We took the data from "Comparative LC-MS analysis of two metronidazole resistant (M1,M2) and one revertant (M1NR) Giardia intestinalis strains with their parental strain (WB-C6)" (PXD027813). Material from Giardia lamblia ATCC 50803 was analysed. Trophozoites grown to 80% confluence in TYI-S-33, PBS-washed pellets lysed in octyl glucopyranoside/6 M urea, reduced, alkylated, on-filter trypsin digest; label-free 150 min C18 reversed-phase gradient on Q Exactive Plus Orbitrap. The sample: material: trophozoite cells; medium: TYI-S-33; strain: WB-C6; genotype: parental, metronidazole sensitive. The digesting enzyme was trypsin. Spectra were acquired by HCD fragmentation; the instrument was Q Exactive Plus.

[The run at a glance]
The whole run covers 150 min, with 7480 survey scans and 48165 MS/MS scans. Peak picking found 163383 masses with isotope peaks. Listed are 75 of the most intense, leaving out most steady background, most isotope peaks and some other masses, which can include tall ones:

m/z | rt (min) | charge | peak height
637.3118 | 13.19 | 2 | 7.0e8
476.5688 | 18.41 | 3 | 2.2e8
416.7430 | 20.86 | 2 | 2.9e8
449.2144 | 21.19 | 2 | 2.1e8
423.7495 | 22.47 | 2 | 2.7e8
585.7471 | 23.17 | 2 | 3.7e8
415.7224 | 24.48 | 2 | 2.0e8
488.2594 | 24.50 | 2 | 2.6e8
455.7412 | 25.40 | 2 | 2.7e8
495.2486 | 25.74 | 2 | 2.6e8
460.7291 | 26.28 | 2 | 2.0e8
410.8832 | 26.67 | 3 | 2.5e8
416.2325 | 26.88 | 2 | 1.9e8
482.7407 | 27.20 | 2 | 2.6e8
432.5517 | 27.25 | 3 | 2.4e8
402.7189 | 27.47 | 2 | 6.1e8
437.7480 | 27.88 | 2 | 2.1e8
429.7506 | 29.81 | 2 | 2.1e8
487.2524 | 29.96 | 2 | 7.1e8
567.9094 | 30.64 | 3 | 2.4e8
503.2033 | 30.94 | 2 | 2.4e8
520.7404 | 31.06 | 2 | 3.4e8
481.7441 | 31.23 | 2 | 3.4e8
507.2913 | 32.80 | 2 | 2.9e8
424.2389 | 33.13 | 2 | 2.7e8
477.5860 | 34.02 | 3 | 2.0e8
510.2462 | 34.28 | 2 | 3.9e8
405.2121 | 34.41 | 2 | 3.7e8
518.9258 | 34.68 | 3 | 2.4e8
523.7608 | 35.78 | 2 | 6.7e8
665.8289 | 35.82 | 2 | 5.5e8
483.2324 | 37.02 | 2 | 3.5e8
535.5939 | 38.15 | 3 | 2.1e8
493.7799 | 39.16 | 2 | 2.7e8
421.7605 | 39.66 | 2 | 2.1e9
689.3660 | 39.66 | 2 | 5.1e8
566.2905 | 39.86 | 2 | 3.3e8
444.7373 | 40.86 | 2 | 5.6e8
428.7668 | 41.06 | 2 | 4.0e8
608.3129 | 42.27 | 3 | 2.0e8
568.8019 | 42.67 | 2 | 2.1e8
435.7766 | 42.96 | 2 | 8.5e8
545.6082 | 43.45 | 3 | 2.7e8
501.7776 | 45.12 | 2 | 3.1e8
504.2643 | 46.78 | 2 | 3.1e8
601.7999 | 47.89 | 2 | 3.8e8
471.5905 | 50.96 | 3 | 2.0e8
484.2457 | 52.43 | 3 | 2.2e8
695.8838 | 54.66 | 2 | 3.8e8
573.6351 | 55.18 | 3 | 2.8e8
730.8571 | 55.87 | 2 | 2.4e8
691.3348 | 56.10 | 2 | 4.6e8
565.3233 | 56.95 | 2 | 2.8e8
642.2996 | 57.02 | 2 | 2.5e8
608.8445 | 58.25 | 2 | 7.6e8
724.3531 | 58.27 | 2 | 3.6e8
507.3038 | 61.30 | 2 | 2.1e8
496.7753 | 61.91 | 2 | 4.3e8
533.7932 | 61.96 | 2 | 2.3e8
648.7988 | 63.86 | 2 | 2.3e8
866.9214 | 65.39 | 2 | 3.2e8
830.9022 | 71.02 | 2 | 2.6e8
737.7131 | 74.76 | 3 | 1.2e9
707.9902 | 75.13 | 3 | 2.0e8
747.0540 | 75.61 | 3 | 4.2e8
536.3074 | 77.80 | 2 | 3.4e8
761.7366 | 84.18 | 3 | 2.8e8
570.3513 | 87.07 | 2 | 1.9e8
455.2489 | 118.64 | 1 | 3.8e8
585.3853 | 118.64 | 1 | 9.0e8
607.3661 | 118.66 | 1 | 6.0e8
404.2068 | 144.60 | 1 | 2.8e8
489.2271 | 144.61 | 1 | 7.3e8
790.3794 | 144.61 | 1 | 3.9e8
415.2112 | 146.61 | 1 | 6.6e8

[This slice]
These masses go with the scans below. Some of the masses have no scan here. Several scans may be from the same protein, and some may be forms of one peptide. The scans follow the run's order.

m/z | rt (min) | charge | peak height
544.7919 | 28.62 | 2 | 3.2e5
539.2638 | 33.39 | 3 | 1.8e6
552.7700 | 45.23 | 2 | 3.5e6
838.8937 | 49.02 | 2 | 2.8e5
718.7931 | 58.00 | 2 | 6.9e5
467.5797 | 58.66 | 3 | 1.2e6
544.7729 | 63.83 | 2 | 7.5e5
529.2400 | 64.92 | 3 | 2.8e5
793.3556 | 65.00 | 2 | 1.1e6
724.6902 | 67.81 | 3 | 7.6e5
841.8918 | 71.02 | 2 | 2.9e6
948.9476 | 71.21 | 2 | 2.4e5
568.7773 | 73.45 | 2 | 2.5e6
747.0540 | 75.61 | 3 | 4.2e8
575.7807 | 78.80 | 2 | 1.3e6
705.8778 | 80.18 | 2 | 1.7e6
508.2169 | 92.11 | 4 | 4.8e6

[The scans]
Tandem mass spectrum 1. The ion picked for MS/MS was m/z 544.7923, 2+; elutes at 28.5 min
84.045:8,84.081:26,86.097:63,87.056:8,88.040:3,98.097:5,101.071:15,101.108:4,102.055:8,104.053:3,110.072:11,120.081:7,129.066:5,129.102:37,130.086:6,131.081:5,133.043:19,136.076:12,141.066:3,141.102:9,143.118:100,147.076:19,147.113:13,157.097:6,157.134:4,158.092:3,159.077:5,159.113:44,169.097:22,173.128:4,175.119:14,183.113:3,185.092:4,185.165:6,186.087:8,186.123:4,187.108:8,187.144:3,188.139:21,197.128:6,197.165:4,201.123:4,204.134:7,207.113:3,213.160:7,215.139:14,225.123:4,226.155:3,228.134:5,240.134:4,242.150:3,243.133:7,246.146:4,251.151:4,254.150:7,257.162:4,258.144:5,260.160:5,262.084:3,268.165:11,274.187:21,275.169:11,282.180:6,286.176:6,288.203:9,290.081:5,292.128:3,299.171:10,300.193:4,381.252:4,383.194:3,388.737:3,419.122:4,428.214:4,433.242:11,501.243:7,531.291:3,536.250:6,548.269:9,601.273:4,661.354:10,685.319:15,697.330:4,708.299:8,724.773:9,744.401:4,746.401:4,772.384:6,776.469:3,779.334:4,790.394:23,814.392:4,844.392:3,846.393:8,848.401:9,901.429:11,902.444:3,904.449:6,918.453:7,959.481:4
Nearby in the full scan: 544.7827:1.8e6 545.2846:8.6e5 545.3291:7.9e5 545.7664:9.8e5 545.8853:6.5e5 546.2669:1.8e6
Putative peptide: KINDLDDVR with an M+1 precursor
Match confidence: tentative, 50%
Lower-ranked matches: anything else [tentative, 50%]
Protein: Outer-arm dynein gamma (GL50803_0016804A, A0A644F2W2), if the peptide is right
Annotation:
84.081 → K-17 immonium
86.097 → L/I immonium
87.056 → N immonium
88.040 → D immonium
101.108 → a1
158.092 → y1-17
175.119 → y1
257.162 → y2-17
274.187 → y2
814.392 → b7
846.393 → y7
959.481 → y8

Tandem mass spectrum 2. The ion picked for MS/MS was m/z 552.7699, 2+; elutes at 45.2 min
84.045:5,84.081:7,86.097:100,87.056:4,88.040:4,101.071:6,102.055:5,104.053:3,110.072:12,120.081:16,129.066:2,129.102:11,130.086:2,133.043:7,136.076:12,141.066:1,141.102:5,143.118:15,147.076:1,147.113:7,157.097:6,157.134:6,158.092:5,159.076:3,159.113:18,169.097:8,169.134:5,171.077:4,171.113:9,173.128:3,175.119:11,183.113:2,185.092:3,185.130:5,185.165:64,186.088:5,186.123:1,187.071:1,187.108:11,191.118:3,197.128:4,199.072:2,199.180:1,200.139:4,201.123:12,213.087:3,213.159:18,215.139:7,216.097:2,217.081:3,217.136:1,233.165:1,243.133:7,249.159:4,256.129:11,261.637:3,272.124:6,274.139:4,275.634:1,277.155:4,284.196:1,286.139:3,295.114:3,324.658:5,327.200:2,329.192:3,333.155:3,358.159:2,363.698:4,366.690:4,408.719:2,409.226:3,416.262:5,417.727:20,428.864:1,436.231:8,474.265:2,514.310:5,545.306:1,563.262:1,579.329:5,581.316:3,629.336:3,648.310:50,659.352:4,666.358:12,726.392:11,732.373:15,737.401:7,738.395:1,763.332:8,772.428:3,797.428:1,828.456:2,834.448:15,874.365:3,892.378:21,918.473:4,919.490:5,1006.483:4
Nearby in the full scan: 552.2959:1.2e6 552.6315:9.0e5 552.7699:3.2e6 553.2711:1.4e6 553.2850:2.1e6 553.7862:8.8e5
Putative peptide: VIEDPDNFR
Match confidence: firm, 99%
Protein: Outer-arm dynein gamma (GL50803_0016804A, A0A644F2W2)
Annotation:
84.045 → E-18 immonium
86.097 → L/I immonium
87.056 → N immonium
88.040 → D immonium
102.055 → E immonium
120.081 → F immonium
158.092 → y1-17
175.119 → y1
185.092 → int DP-28
185.165 → a2
213.087 → int DP
213.159 → b2
215.139 → int IE-28
243.133 → int IE
324.658 → y5^2
358.159 → int IED
436.231 → y3
648.310 → y5
763.332 → y6
874.365 → y7-18
892.378 → y7
Further peaks fit a co-eluting peptide: NAFLNAPTTR (2+, m/z 552.79): b2 186.088, b3 333.155, y4 474.265, y5 545.306, y7 772.428

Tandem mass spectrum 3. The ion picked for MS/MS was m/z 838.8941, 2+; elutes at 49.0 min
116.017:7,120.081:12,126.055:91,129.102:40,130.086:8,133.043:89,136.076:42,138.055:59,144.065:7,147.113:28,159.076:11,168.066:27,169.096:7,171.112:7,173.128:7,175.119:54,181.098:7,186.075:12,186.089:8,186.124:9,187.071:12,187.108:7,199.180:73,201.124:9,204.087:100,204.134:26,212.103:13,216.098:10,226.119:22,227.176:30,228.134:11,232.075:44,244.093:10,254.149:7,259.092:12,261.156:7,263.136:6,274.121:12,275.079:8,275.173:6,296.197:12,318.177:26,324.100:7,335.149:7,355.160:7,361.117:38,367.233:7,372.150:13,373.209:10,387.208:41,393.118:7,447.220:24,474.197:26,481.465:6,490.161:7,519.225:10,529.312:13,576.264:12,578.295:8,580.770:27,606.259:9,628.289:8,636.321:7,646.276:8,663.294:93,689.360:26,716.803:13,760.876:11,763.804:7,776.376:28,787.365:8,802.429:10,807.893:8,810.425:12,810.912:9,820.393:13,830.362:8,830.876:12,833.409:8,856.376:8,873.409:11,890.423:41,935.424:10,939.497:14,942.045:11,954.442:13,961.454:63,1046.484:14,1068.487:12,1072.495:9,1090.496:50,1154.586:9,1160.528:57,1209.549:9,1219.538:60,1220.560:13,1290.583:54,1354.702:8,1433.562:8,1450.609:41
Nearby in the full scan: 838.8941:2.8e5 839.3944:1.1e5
Putative peptide: LLC[+57.0215]AEEANISEENGK
Match confidence: firm, 99%
Protein: Ankyrin repeat protein 1 (GL50803_0013055, A8B4N3)
Annotation:
129.102 → y1-18
130.086 → y1-17
133.043 → C(cam) immonium
147.113 → y1
186.124 → y2-18
187.108 → y2-17
199.180 → a2
204.134 → y2
227.176 → b2
318.177 → y3
361.117 → int C[+57.0215]AE
387.208 → b3
447.220 → y4
490.161 → int C[+57.0215]AEE
576.264 → y5
646.276 → y6-17
663.294 → y6
716.803 → y13-18^2
776.376 → y7
787.365 → b7
890.423 → y8
961.454 → y9
1072.495 → y10-18
1090.496 → y10
1219.538 → y11
1290.583 → y12
1450.609 → y13

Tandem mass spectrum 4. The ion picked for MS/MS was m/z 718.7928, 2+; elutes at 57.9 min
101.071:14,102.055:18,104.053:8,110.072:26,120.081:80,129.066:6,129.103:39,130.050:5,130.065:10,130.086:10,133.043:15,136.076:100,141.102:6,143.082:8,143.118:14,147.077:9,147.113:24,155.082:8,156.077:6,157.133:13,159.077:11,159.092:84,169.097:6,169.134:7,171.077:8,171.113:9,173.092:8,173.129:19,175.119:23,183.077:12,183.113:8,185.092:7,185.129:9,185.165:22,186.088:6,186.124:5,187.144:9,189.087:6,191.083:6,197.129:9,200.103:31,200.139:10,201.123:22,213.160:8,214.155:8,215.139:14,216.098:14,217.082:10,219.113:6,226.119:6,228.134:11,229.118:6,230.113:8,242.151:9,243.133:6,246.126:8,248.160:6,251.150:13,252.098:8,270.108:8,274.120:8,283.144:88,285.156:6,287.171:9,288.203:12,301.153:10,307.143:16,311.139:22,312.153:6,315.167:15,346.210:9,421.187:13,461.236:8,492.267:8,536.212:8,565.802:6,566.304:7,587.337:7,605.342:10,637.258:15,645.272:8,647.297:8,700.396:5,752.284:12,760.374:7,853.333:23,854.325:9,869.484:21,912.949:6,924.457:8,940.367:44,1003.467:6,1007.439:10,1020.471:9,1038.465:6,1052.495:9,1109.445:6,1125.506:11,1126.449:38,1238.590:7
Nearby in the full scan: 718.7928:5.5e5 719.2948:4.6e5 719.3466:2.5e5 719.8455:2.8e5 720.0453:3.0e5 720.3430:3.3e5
Putative peptide: FYWSTDTDNC[+57.0215]K
Match confidence: firm, 99%
Protein: Outer-arm dynein gamma (GL50803_0016804A, A0A644F2W2)
Annotation:
120.081 → F immonium
129.103 → y1-18
130.086 → y1-17
133.043 → C(cam) immonium
136.076 → Y immonium
147.113 → y1
159.092 → W immonium
171.077 → int ST-18
189.087 → int ST
217.082 → int TD
274.120 → int WS
283.144 → a2
307.143 → y2
311.139 → b2
421.187 → y3
536.212 → y4
637.258 → y5
752.284 → y6
853.333 → y7
940.367 → y8
1126.449 → y9

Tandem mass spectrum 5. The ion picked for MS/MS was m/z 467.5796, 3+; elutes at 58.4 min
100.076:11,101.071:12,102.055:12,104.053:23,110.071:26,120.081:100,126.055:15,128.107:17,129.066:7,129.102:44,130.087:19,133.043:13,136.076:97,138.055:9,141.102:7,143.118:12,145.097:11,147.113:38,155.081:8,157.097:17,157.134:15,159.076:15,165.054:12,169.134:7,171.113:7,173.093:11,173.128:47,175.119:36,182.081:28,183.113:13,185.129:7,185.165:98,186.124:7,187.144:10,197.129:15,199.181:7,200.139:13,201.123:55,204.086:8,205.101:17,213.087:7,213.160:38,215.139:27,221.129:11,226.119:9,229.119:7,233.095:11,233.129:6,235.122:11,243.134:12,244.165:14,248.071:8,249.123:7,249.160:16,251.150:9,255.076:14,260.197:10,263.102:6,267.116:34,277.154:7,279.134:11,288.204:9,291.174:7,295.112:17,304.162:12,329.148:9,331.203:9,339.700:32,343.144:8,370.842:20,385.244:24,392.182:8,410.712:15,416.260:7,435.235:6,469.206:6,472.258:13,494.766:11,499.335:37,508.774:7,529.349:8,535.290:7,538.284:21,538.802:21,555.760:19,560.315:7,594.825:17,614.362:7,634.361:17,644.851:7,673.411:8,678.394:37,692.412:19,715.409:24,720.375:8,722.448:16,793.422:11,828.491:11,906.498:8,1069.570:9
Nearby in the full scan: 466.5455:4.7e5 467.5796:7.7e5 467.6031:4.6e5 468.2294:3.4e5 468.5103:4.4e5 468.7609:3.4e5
Putative peptide: VTMYLDPHLSPK
Match confidence: firm, 99%
Protein: Outer-arm dynein gamma (GL50803_0016804A, A0A644F2W2)
Annotation:
104.053 → M immonium
110.071 → H immonium
129.102 → y1-18
130.087 → y1-17
136.076 → Y immonium
147.113 → y1
157.097 → y3-18^2
173.128 → a2
183.113 → b2-18
201.123 → b2
244.165 → y2
291.174 → y5^2
339.700 → y6^2
392.182 → int YLD
435.235 → int PHLS
535.290 → y9^2
678.394 → y6
793.422 → y7
906.498 → y8
1069.570 → y9

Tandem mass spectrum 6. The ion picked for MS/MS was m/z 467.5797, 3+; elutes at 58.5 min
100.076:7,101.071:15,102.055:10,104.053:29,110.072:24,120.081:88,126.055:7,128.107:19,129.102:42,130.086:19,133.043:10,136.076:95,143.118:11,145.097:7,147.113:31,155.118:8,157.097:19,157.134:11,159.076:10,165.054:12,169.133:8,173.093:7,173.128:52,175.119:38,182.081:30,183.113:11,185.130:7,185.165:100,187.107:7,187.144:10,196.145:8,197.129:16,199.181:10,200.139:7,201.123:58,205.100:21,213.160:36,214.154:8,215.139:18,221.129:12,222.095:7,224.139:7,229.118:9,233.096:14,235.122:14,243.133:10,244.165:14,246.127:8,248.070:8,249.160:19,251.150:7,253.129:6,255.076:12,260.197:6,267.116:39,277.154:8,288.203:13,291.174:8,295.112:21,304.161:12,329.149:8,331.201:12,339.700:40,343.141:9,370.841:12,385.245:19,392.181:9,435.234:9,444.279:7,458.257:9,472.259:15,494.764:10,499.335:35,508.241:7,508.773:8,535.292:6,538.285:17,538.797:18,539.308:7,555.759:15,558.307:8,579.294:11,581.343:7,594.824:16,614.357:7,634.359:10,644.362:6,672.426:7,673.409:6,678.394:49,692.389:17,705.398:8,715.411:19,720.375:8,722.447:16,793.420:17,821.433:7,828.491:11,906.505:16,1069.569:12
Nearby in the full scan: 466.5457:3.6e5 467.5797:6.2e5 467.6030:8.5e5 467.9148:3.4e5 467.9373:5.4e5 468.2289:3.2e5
The same precursor as scan 5 and at about the same time. Recurring here: scan 5's y2, y5^2, y6, y6^2, y7, y8, y9 and y9^2.
Putative peptide: VTMYLDPHLSPK
Match confidence: firm, 99%
Protein: Outer-arm dynein gamma (GL50803_0016804A, A0A644F2W2)
Annotation:
104.053 → M immonium
110.072 → H immonium
129.102 → y1-18
130.086 → y1-17
136.076 → Y immonium
147.113 → y1
157.097 → y3-18^2
173.128 → a2
183.113 → b2-18
201.123 → b2
244.165 → y2
291.174 → y5^2
331.201 → y3
339.700 → y6^2
392.181 → int YLD
435.234 → int PHLS
444.279 → y4
535.292 → y9^2
581.343 → y5
678.394 → y6
793.420 → y7
906.505 → y8
1069.569 → y9

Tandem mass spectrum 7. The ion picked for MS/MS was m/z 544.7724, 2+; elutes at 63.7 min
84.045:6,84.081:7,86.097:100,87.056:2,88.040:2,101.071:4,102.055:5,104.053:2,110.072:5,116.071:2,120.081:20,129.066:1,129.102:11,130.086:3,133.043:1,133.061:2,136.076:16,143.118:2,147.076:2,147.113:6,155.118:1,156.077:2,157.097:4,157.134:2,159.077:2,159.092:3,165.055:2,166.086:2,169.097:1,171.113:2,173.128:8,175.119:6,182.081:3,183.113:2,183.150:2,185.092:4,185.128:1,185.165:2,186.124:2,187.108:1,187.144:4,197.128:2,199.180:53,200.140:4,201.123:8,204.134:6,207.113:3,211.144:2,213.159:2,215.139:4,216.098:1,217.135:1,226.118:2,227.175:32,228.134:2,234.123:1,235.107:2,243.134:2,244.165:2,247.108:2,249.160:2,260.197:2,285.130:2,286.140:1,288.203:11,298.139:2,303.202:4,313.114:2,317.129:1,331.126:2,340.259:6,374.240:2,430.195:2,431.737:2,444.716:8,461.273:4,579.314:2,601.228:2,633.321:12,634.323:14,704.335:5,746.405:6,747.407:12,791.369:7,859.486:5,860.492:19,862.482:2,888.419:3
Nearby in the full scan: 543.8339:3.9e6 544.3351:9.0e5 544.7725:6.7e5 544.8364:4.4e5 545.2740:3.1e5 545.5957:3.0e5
Putative peptide: LSPSWDDLR
Match confidence: tentative, 60%
Lower-ranked matches: anything else [tentative, 40%]
Protein: Outer-arm dynein gamma (GL50803_0016804A, A0A644F2W2), if the peptide is right
Annotation:
86.097 → L/I immonium
88.040 → D immonium
159.092 → W immonium
173.128 → a2
175.119 → y1
183.113 → b2-18
201.123 → b2
288.203 → y2
444.716 → y7^2
601.228 → int PSWDD
704.335 → y5
791.369 → y6
888.419 → y7

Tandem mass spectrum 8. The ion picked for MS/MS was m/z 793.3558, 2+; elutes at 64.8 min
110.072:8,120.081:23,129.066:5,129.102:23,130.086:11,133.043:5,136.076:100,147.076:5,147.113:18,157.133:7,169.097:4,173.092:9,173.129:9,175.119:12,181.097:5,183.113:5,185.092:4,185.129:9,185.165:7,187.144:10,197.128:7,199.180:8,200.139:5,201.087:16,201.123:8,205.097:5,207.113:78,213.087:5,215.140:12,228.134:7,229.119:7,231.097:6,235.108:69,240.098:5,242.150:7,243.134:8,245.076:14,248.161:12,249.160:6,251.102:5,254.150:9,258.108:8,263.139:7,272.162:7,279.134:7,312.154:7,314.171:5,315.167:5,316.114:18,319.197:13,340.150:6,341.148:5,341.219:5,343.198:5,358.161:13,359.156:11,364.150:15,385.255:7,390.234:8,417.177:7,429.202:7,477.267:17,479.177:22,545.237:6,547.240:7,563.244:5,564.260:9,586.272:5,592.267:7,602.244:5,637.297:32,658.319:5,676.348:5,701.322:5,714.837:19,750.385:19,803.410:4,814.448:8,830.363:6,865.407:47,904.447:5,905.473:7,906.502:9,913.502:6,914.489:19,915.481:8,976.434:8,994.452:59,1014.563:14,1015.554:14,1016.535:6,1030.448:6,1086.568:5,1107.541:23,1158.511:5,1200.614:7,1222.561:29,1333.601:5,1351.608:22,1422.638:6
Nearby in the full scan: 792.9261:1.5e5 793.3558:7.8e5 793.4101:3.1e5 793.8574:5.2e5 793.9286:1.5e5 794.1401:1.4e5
Putative peptide: YAEDLEDIC[+57.0215]SAATK
Match confidence: firm, 99%
Protein: Outer-arm dynein gamma (GL50803_0016804A, A0A644F2W2)
Annotation:
129.102 → y1-18
130.086 → y1-17
133.043 → C(cam) immonium
136.076 → Y immonium
147.113 → y1
173.092 → int AT
201.087 → int AE
201.123 → int DL-28
207.113 → a2
215.140 → int LE-28
229.119 → int DL
235.108 → b2
243.134 → int LE
245.076 → int ED
248.161 → y2
316.114 → int AED
319.197 → y3
340.150 → int EDL-18
358.161 → int EDL
364.150 → b3
390.234 → y4
477.267 → y5
479.177 → b4
592.267 → b5
637.297 → y6
750.385 → y7
865.407 → y8
976.434 → y9-18
994.452 → y9
1107.541 → y10
1222.561 → y11
1333.601 → y12-18
1351.608 → y12
1422.638 → y13

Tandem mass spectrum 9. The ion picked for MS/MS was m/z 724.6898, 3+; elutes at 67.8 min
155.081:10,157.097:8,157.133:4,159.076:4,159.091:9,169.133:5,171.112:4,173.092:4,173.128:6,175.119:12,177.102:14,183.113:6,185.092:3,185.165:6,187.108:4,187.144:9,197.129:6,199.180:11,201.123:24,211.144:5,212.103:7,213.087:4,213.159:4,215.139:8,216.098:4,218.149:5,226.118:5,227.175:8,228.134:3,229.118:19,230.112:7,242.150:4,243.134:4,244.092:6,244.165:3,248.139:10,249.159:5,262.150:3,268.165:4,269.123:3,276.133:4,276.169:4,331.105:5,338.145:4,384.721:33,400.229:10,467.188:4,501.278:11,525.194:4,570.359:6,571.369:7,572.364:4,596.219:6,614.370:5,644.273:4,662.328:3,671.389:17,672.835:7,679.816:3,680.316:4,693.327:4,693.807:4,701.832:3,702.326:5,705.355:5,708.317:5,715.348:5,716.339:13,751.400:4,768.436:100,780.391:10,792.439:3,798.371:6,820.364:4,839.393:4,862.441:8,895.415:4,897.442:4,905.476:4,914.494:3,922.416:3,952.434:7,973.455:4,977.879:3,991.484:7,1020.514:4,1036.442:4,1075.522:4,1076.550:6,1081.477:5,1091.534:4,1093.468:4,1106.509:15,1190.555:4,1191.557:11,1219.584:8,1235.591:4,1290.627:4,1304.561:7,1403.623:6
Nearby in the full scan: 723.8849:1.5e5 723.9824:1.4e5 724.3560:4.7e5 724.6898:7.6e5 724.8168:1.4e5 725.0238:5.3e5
Putative peptide: FKENWDTDGPNVPGITPQR with an M+1 precursor
Match confidence: firm, 99%
Protein: Outer-arm dynein gamma (GL50803_0016804A, A0A644F2W2)
Annotation:
159.091 → W immonium
175.119 → y1
268.165 → int PGI
269.123 → int GPN
276.169 → b2
384.721 → y7^2
400.229 → y3
501.278 → y4
614.370 → y5
644.273 → b11-17^2
671.389 → y6
693.807 → b12-17^2
702.326 → b12^2
751.400 → y7-17
768.436 → y7
820.364 → b6
1036.442 → b8
1093.468 → b9
1304.561 → b11
1403.623 → b12

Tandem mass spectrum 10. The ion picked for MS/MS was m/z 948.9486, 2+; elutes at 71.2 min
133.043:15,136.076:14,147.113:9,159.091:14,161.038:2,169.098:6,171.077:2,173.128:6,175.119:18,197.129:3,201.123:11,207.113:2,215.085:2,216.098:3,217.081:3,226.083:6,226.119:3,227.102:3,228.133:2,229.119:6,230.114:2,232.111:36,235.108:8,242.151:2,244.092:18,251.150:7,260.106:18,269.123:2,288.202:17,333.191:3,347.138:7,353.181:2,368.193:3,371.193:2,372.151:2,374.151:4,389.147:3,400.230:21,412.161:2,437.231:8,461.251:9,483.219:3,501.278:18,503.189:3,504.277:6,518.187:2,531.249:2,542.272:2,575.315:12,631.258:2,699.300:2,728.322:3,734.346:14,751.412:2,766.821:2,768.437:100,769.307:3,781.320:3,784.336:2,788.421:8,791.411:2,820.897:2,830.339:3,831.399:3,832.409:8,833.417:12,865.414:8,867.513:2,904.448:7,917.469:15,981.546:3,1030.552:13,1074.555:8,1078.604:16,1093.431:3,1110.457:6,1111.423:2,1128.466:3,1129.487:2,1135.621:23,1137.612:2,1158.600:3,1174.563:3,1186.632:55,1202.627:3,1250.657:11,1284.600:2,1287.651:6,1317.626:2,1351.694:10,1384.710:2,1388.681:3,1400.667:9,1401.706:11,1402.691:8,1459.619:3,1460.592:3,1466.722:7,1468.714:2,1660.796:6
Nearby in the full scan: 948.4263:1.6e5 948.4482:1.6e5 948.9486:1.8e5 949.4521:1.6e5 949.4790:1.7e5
Putative peptide: ENWDTDGPNVPGITPQR with an M+1 precursor
Match confidence: firm, 99%
Protein: Outer-arm dynein gamma (GL50803_0016804A, A0A644F2W2)
Annotation:
159.091 → W immonium
175.119 → y1
216.098 → a2
226.083 → b2-18
244.092 → b2
269.123 → int GPN
368.193 → int GPNV
400.230 → y3
412.161 → b3-18
501.278 → y4
518.187 → int WDTD
751.412 → y7-17
768.437 → y7
981.546 → y9
1078.604 → y10
1110.457 → b10-18
1111.423 → b10-17
1128.466 → b10
1135.621 → y11
1250.657 → y12
1351.694 → y13
1466.722 → y14

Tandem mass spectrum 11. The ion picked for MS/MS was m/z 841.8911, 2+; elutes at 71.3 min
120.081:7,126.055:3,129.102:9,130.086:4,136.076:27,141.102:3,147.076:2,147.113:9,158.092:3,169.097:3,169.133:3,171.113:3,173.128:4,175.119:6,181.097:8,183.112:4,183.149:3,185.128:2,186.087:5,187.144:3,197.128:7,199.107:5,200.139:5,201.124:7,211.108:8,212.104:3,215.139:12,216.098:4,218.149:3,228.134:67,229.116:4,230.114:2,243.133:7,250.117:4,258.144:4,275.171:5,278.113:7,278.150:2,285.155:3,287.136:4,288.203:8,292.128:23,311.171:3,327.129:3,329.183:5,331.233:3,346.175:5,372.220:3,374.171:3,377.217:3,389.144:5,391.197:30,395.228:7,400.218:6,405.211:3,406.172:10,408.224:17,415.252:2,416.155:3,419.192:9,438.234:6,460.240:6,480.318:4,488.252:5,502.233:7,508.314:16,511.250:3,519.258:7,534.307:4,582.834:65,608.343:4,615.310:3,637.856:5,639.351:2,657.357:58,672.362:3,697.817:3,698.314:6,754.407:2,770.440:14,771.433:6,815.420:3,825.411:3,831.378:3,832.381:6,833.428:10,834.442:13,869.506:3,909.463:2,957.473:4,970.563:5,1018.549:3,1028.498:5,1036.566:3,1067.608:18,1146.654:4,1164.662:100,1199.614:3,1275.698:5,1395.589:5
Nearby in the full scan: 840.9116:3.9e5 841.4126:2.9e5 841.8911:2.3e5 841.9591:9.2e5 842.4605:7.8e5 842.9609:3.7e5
Putative peptide: no reliable match

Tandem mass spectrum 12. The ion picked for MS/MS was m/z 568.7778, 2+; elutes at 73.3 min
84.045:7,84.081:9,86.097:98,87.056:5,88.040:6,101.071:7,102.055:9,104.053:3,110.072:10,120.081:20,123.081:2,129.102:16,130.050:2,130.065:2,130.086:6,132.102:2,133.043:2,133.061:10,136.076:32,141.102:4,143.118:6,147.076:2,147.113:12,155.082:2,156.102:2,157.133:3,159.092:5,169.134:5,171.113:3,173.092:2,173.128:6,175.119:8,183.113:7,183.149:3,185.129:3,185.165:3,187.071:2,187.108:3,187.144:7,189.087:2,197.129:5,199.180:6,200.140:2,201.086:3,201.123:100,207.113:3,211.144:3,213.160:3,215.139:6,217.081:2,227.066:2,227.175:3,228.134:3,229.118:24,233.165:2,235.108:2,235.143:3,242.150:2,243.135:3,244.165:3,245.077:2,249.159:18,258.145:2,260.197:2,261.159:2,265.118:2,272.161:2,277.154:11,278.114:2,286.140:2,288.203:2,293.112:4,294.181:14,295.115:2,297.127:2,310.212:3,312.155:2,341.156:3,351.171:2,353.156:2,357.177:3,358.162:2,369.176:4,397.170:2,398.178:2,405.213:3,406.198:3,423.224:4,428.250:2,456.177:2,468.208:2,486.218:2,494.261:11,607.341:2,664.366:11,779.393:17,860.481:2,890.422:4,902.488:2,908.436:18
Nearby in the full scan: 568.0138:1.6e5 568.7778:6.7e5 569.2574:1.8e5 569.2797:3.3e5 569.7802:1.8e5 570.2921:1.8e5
Putative peptide: DLEDGIAEFK
Match confidence: firm, 99%
Protein: Outer-arm dynein gamma (GL50803_0016804A, A0A644F2W2)
Annotation:
84.045 → E-18 immonium
84.081 → K-17 immonium
86.097 → L/I immonium
88.040 → a1
102.055 → E immonium
120.081 → F immonium
129.102 → y1-18
130.086 → y1-17
143.118 → int GI-28
147.113 → y1
157.133 → int IA-28
171.113 → int GI
173.092 → int AE-28
185.129 → int IA
201.086 → int AE
201.123 → a2
215.139 → int LE-28
217.081 → int ED-28
227.066 → int ED-18
229.118 → b2
242.150 → int GIA
243.135 → int LE
245.077 → int ED
277.154 → y2-17
286.140 → int DGI
294.181 → y2
357.177 → int DGIA
358.162 → b3
405.213 → y3-18
406.198 → y3-17
423.224 → y3
494.261 → y4
607.341 → y5
664.366 → y6
779.393 → y7
890.422 → y8-18
908.436 → y8

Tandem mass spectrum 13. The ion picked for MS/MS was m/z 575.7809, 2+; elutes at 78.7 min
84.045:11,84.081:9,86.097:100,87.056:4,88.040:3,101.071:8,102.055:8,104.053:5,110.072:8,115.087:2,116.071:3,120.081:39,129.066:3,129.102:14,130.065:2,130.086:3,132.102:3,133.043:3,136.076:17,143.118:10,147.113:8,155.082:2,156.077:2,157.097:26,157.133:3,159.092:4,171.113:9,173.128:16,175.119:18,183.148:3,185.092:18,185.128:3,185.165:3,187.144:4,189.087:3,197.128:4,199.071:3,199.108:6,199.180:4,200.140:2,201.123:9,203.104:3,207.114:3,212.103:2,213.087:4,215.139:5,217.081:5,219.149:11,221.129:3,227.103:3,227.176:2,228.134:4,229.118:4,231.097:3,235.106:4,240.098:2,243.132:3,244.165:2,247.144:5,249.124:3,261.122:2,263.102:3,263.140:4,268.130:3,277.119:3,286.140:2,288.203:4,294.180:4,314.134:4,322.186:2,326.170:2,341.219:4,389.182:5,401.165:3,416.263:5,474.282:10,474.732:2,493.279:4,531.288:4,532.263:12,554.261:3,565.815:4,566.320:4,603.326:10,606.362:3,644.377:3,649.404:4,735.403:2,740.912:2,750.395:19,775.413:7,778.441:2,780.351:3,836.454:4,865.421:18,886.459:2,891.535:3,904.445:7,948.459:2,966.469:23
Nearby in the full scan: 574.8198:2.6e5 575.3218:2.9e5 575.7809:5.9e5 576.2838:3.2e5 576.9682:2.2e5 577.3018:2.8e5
Putative peptide: SPTDFEWLR
Match confidence: firm, 99%
Protein: Outer-arm dynein gamma (GL50803_0016804A, A0A644F2W2)
Annotation:
84.045 → E-18 immonium
86.097 → L/I immonium
88.040 → D immonium
102.055 → E immonium
120.081 → F immonium
157.097 → a2
159.092 → W immonium
171.113 → int PT-28
175.119 → y1
185.092 → b2
189.087 → int TD-28
199.071 → int TD-18
199.108 → int PT
217.081 → int TD
235.106 → int DF-28
249.124 → int FE-28
263.102 → int DF
268.130 → b3-18
277.119 → int FE
286.140 → b3
288.203 → y2
314.134 → int PTD
401.165 → b4
474.282 → y3
474.732 → y7-18^2
532.263 → y8^2
603.326 → y4
750.395 → y5
865.421 → y6
948.459 → y7-18
966.469 → y7

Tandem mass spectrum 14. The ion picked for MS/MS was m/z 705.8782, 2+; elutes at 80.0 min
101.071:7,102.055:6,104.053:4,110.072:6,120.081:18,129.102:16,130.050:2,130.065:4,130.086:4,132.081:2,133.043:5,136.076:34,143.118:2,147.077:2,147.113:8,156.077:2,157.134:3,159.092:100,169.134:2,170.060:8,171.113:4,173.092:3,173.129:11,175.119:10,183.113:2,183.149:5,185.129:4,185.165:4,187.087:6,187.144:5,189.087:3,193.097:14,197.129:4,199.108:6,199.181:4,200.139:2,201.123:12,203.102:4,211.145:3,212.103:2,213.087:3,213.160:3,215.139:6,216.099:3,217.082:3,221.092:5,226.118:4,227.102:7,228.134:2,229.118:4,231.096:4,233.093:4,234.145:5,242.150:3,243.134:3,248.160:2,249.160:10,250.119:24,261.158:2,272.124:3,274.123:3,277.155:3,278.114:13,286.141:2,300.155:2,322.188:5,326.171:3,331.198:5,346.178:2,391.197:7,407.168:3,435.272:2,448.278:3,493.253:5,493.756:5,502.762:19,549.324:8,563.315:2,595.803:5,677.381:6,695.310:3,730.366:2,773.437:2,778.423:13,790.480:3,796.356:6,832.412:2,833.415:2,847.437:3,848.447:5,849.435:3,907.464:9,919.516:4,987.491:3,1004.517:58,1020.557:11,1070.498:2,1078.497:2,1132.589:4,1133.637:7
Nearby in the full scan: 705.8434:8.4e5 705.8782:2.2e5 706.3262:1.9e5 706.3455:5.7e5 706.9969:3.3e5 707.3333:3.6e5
Putative peptide: NYITELQTTISK
Match confidence: firm, 99%
Protein: Outer-arm dynein gamma (GL50803_0016804A, A0A644F2W2)
Annotation:
101.071 → Q immonium
102.055 → E immonium
129.102 → y1-18
130.086 → y1-17
136.076 → Y immonium
147.113 → y1
234.145 → y2
250.119 → a2
278.114 → b2
391.197 → b3
448.278 → y4
549.324 → y5
677.381 → y6
773.437 → y7-17
919.516 → y8
1020.557 → y9
1133.637 → y10

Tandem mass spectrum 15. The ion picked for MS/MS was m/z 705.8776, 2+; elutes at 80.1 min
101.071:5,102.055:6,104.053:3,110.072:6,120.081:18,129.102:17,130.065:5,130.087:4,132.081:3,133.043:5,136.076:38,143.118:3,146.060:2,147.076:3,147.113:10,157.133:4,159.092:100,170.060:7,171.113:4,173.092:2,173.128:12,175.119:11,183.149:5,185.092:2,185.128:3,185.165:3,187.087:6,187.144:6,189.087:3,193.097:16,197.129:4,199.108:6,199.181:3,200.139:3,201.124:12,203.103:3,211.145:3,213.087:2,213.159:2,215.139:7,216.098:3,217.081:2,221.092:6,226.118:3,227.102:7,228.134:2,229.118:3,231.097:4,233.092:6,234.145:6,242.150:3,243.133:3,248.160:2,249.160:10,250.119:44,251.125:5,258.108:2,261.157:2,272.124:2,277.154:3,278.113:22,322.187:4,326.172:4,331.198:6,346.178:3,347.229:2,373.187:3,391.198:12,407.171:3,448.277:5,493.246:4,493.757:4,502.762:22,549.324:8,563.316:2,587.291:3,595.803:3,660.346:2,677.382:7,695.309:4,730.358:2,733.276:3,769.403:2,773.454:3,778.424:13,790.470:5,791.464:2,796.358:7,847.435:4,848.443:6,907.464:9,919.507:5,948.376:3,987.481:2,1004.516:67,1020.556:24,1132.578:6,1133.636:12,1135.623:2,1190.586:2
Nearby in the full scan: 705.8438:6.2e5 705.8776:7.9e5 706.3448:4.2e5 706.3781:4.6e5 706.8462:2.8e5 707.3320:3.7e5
The same precursor as scan 14 and at about the same time. The peaks in common include that scan's y1, y2, y4, y5, y6, y8, y9 and y10.
Putative peptide: NYITELQTTISK
Match confidence: firm, 99%
Protein: Outer-arm dynein gamma (GL50803_0016804A, A0A644F2W2)
Annotation:
101.071 → Q immonium
102.055 → E immonium
129.102 → y1-18
130.087 → y1-17
136.076 → Y immonium
147.113 → y1
234.145 → y2
250.119 → a2
278.113 → b2
347.229 → y3
373.187 → b3-18
391.198 → b3
448.277 → y4
549.324 → y5
677.382 → y6
790.470 → y7
919.507 → y8
1020.556 → y9
1133.636 → y10

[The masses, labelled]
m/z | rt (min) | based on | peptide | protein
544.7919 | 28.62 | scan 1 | KINDLDDVR with an M+1 precursor (uncertain) | Outer-arm dynein gamma (A0A644F2W2), if the peptide is right
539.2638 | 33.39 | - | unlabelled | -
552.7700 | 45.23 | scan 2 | VIEDPDNFR | Outer-arm dynein gamma (A0A644F2W2)
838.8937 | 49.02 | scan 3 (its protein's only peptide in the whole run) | LLC[+57.0215]AEEANISEENGK | Ankyrin repeat protein 1 (A8B4N3) (rests on one peptide)
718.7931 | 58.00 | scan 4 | FYWSTDTDNC[+57.0215]K | Outer-arm dynein gamma (A0A644F2W2)
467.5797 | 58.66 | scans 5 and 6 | VTMYLDPHLSPK | Outer-arm dynein gamma (A0A644F2W2)
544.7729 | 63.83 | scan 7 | LSPSWDDLR (uncertain) | Outer-arm dynein gamma (A0A644F2W2), if the peptide is right
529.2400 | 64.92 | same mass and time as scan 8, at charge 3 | YAEDLEDIC[+57.0215]SAATK | Outer-arm dynein gamma (A0A644F2W2)
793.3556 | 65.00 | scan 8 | YAEDLEDIC[+57.0215]SAATK | Outer-arm dynein gamma (A0A644F2W2)
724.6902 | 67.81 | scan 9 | FKENWDTDGPNVPGITPQR with an M+1 precursor | Outer-arm dynein gamma (A0A644F2W2)
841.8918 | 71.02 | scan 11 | unlabelled | -
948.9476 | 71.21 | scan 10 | ENWDTDGPNVPGITPQR with an M+1 precursor | Outer-arm dynein gamma (A0A644F2W2)
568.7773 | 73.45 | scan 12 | DLEDGIAEFK | Outer-arm dynein gamma (A0A644F2W2)
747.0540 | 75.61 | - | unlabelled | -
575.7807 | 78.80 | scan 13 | SPTDFEWLR | Outer-arm dynein gamma (A0A644F2W2)
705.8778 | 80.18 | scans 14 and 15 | NYITELQTTISK | Outer-arm dynein gamma (A0A644F2W2)
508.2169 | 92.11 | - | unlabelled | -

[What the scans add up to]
- Scans 2, 4, 5, 6, 8, 9, 10, 12, 13, 14 and 15: 9 peptides of Outer-arm dynein gamma (GL50803_0016804A, A0A644F2W2). These scans cover residues 1088-1099, 1394-1405, 1490-1499, 1505-1523, 1671-1679, 1691-1704, 2074-2082 and 2086-2096 of its 2270 residues. Scans 1 and 7 may belong here too.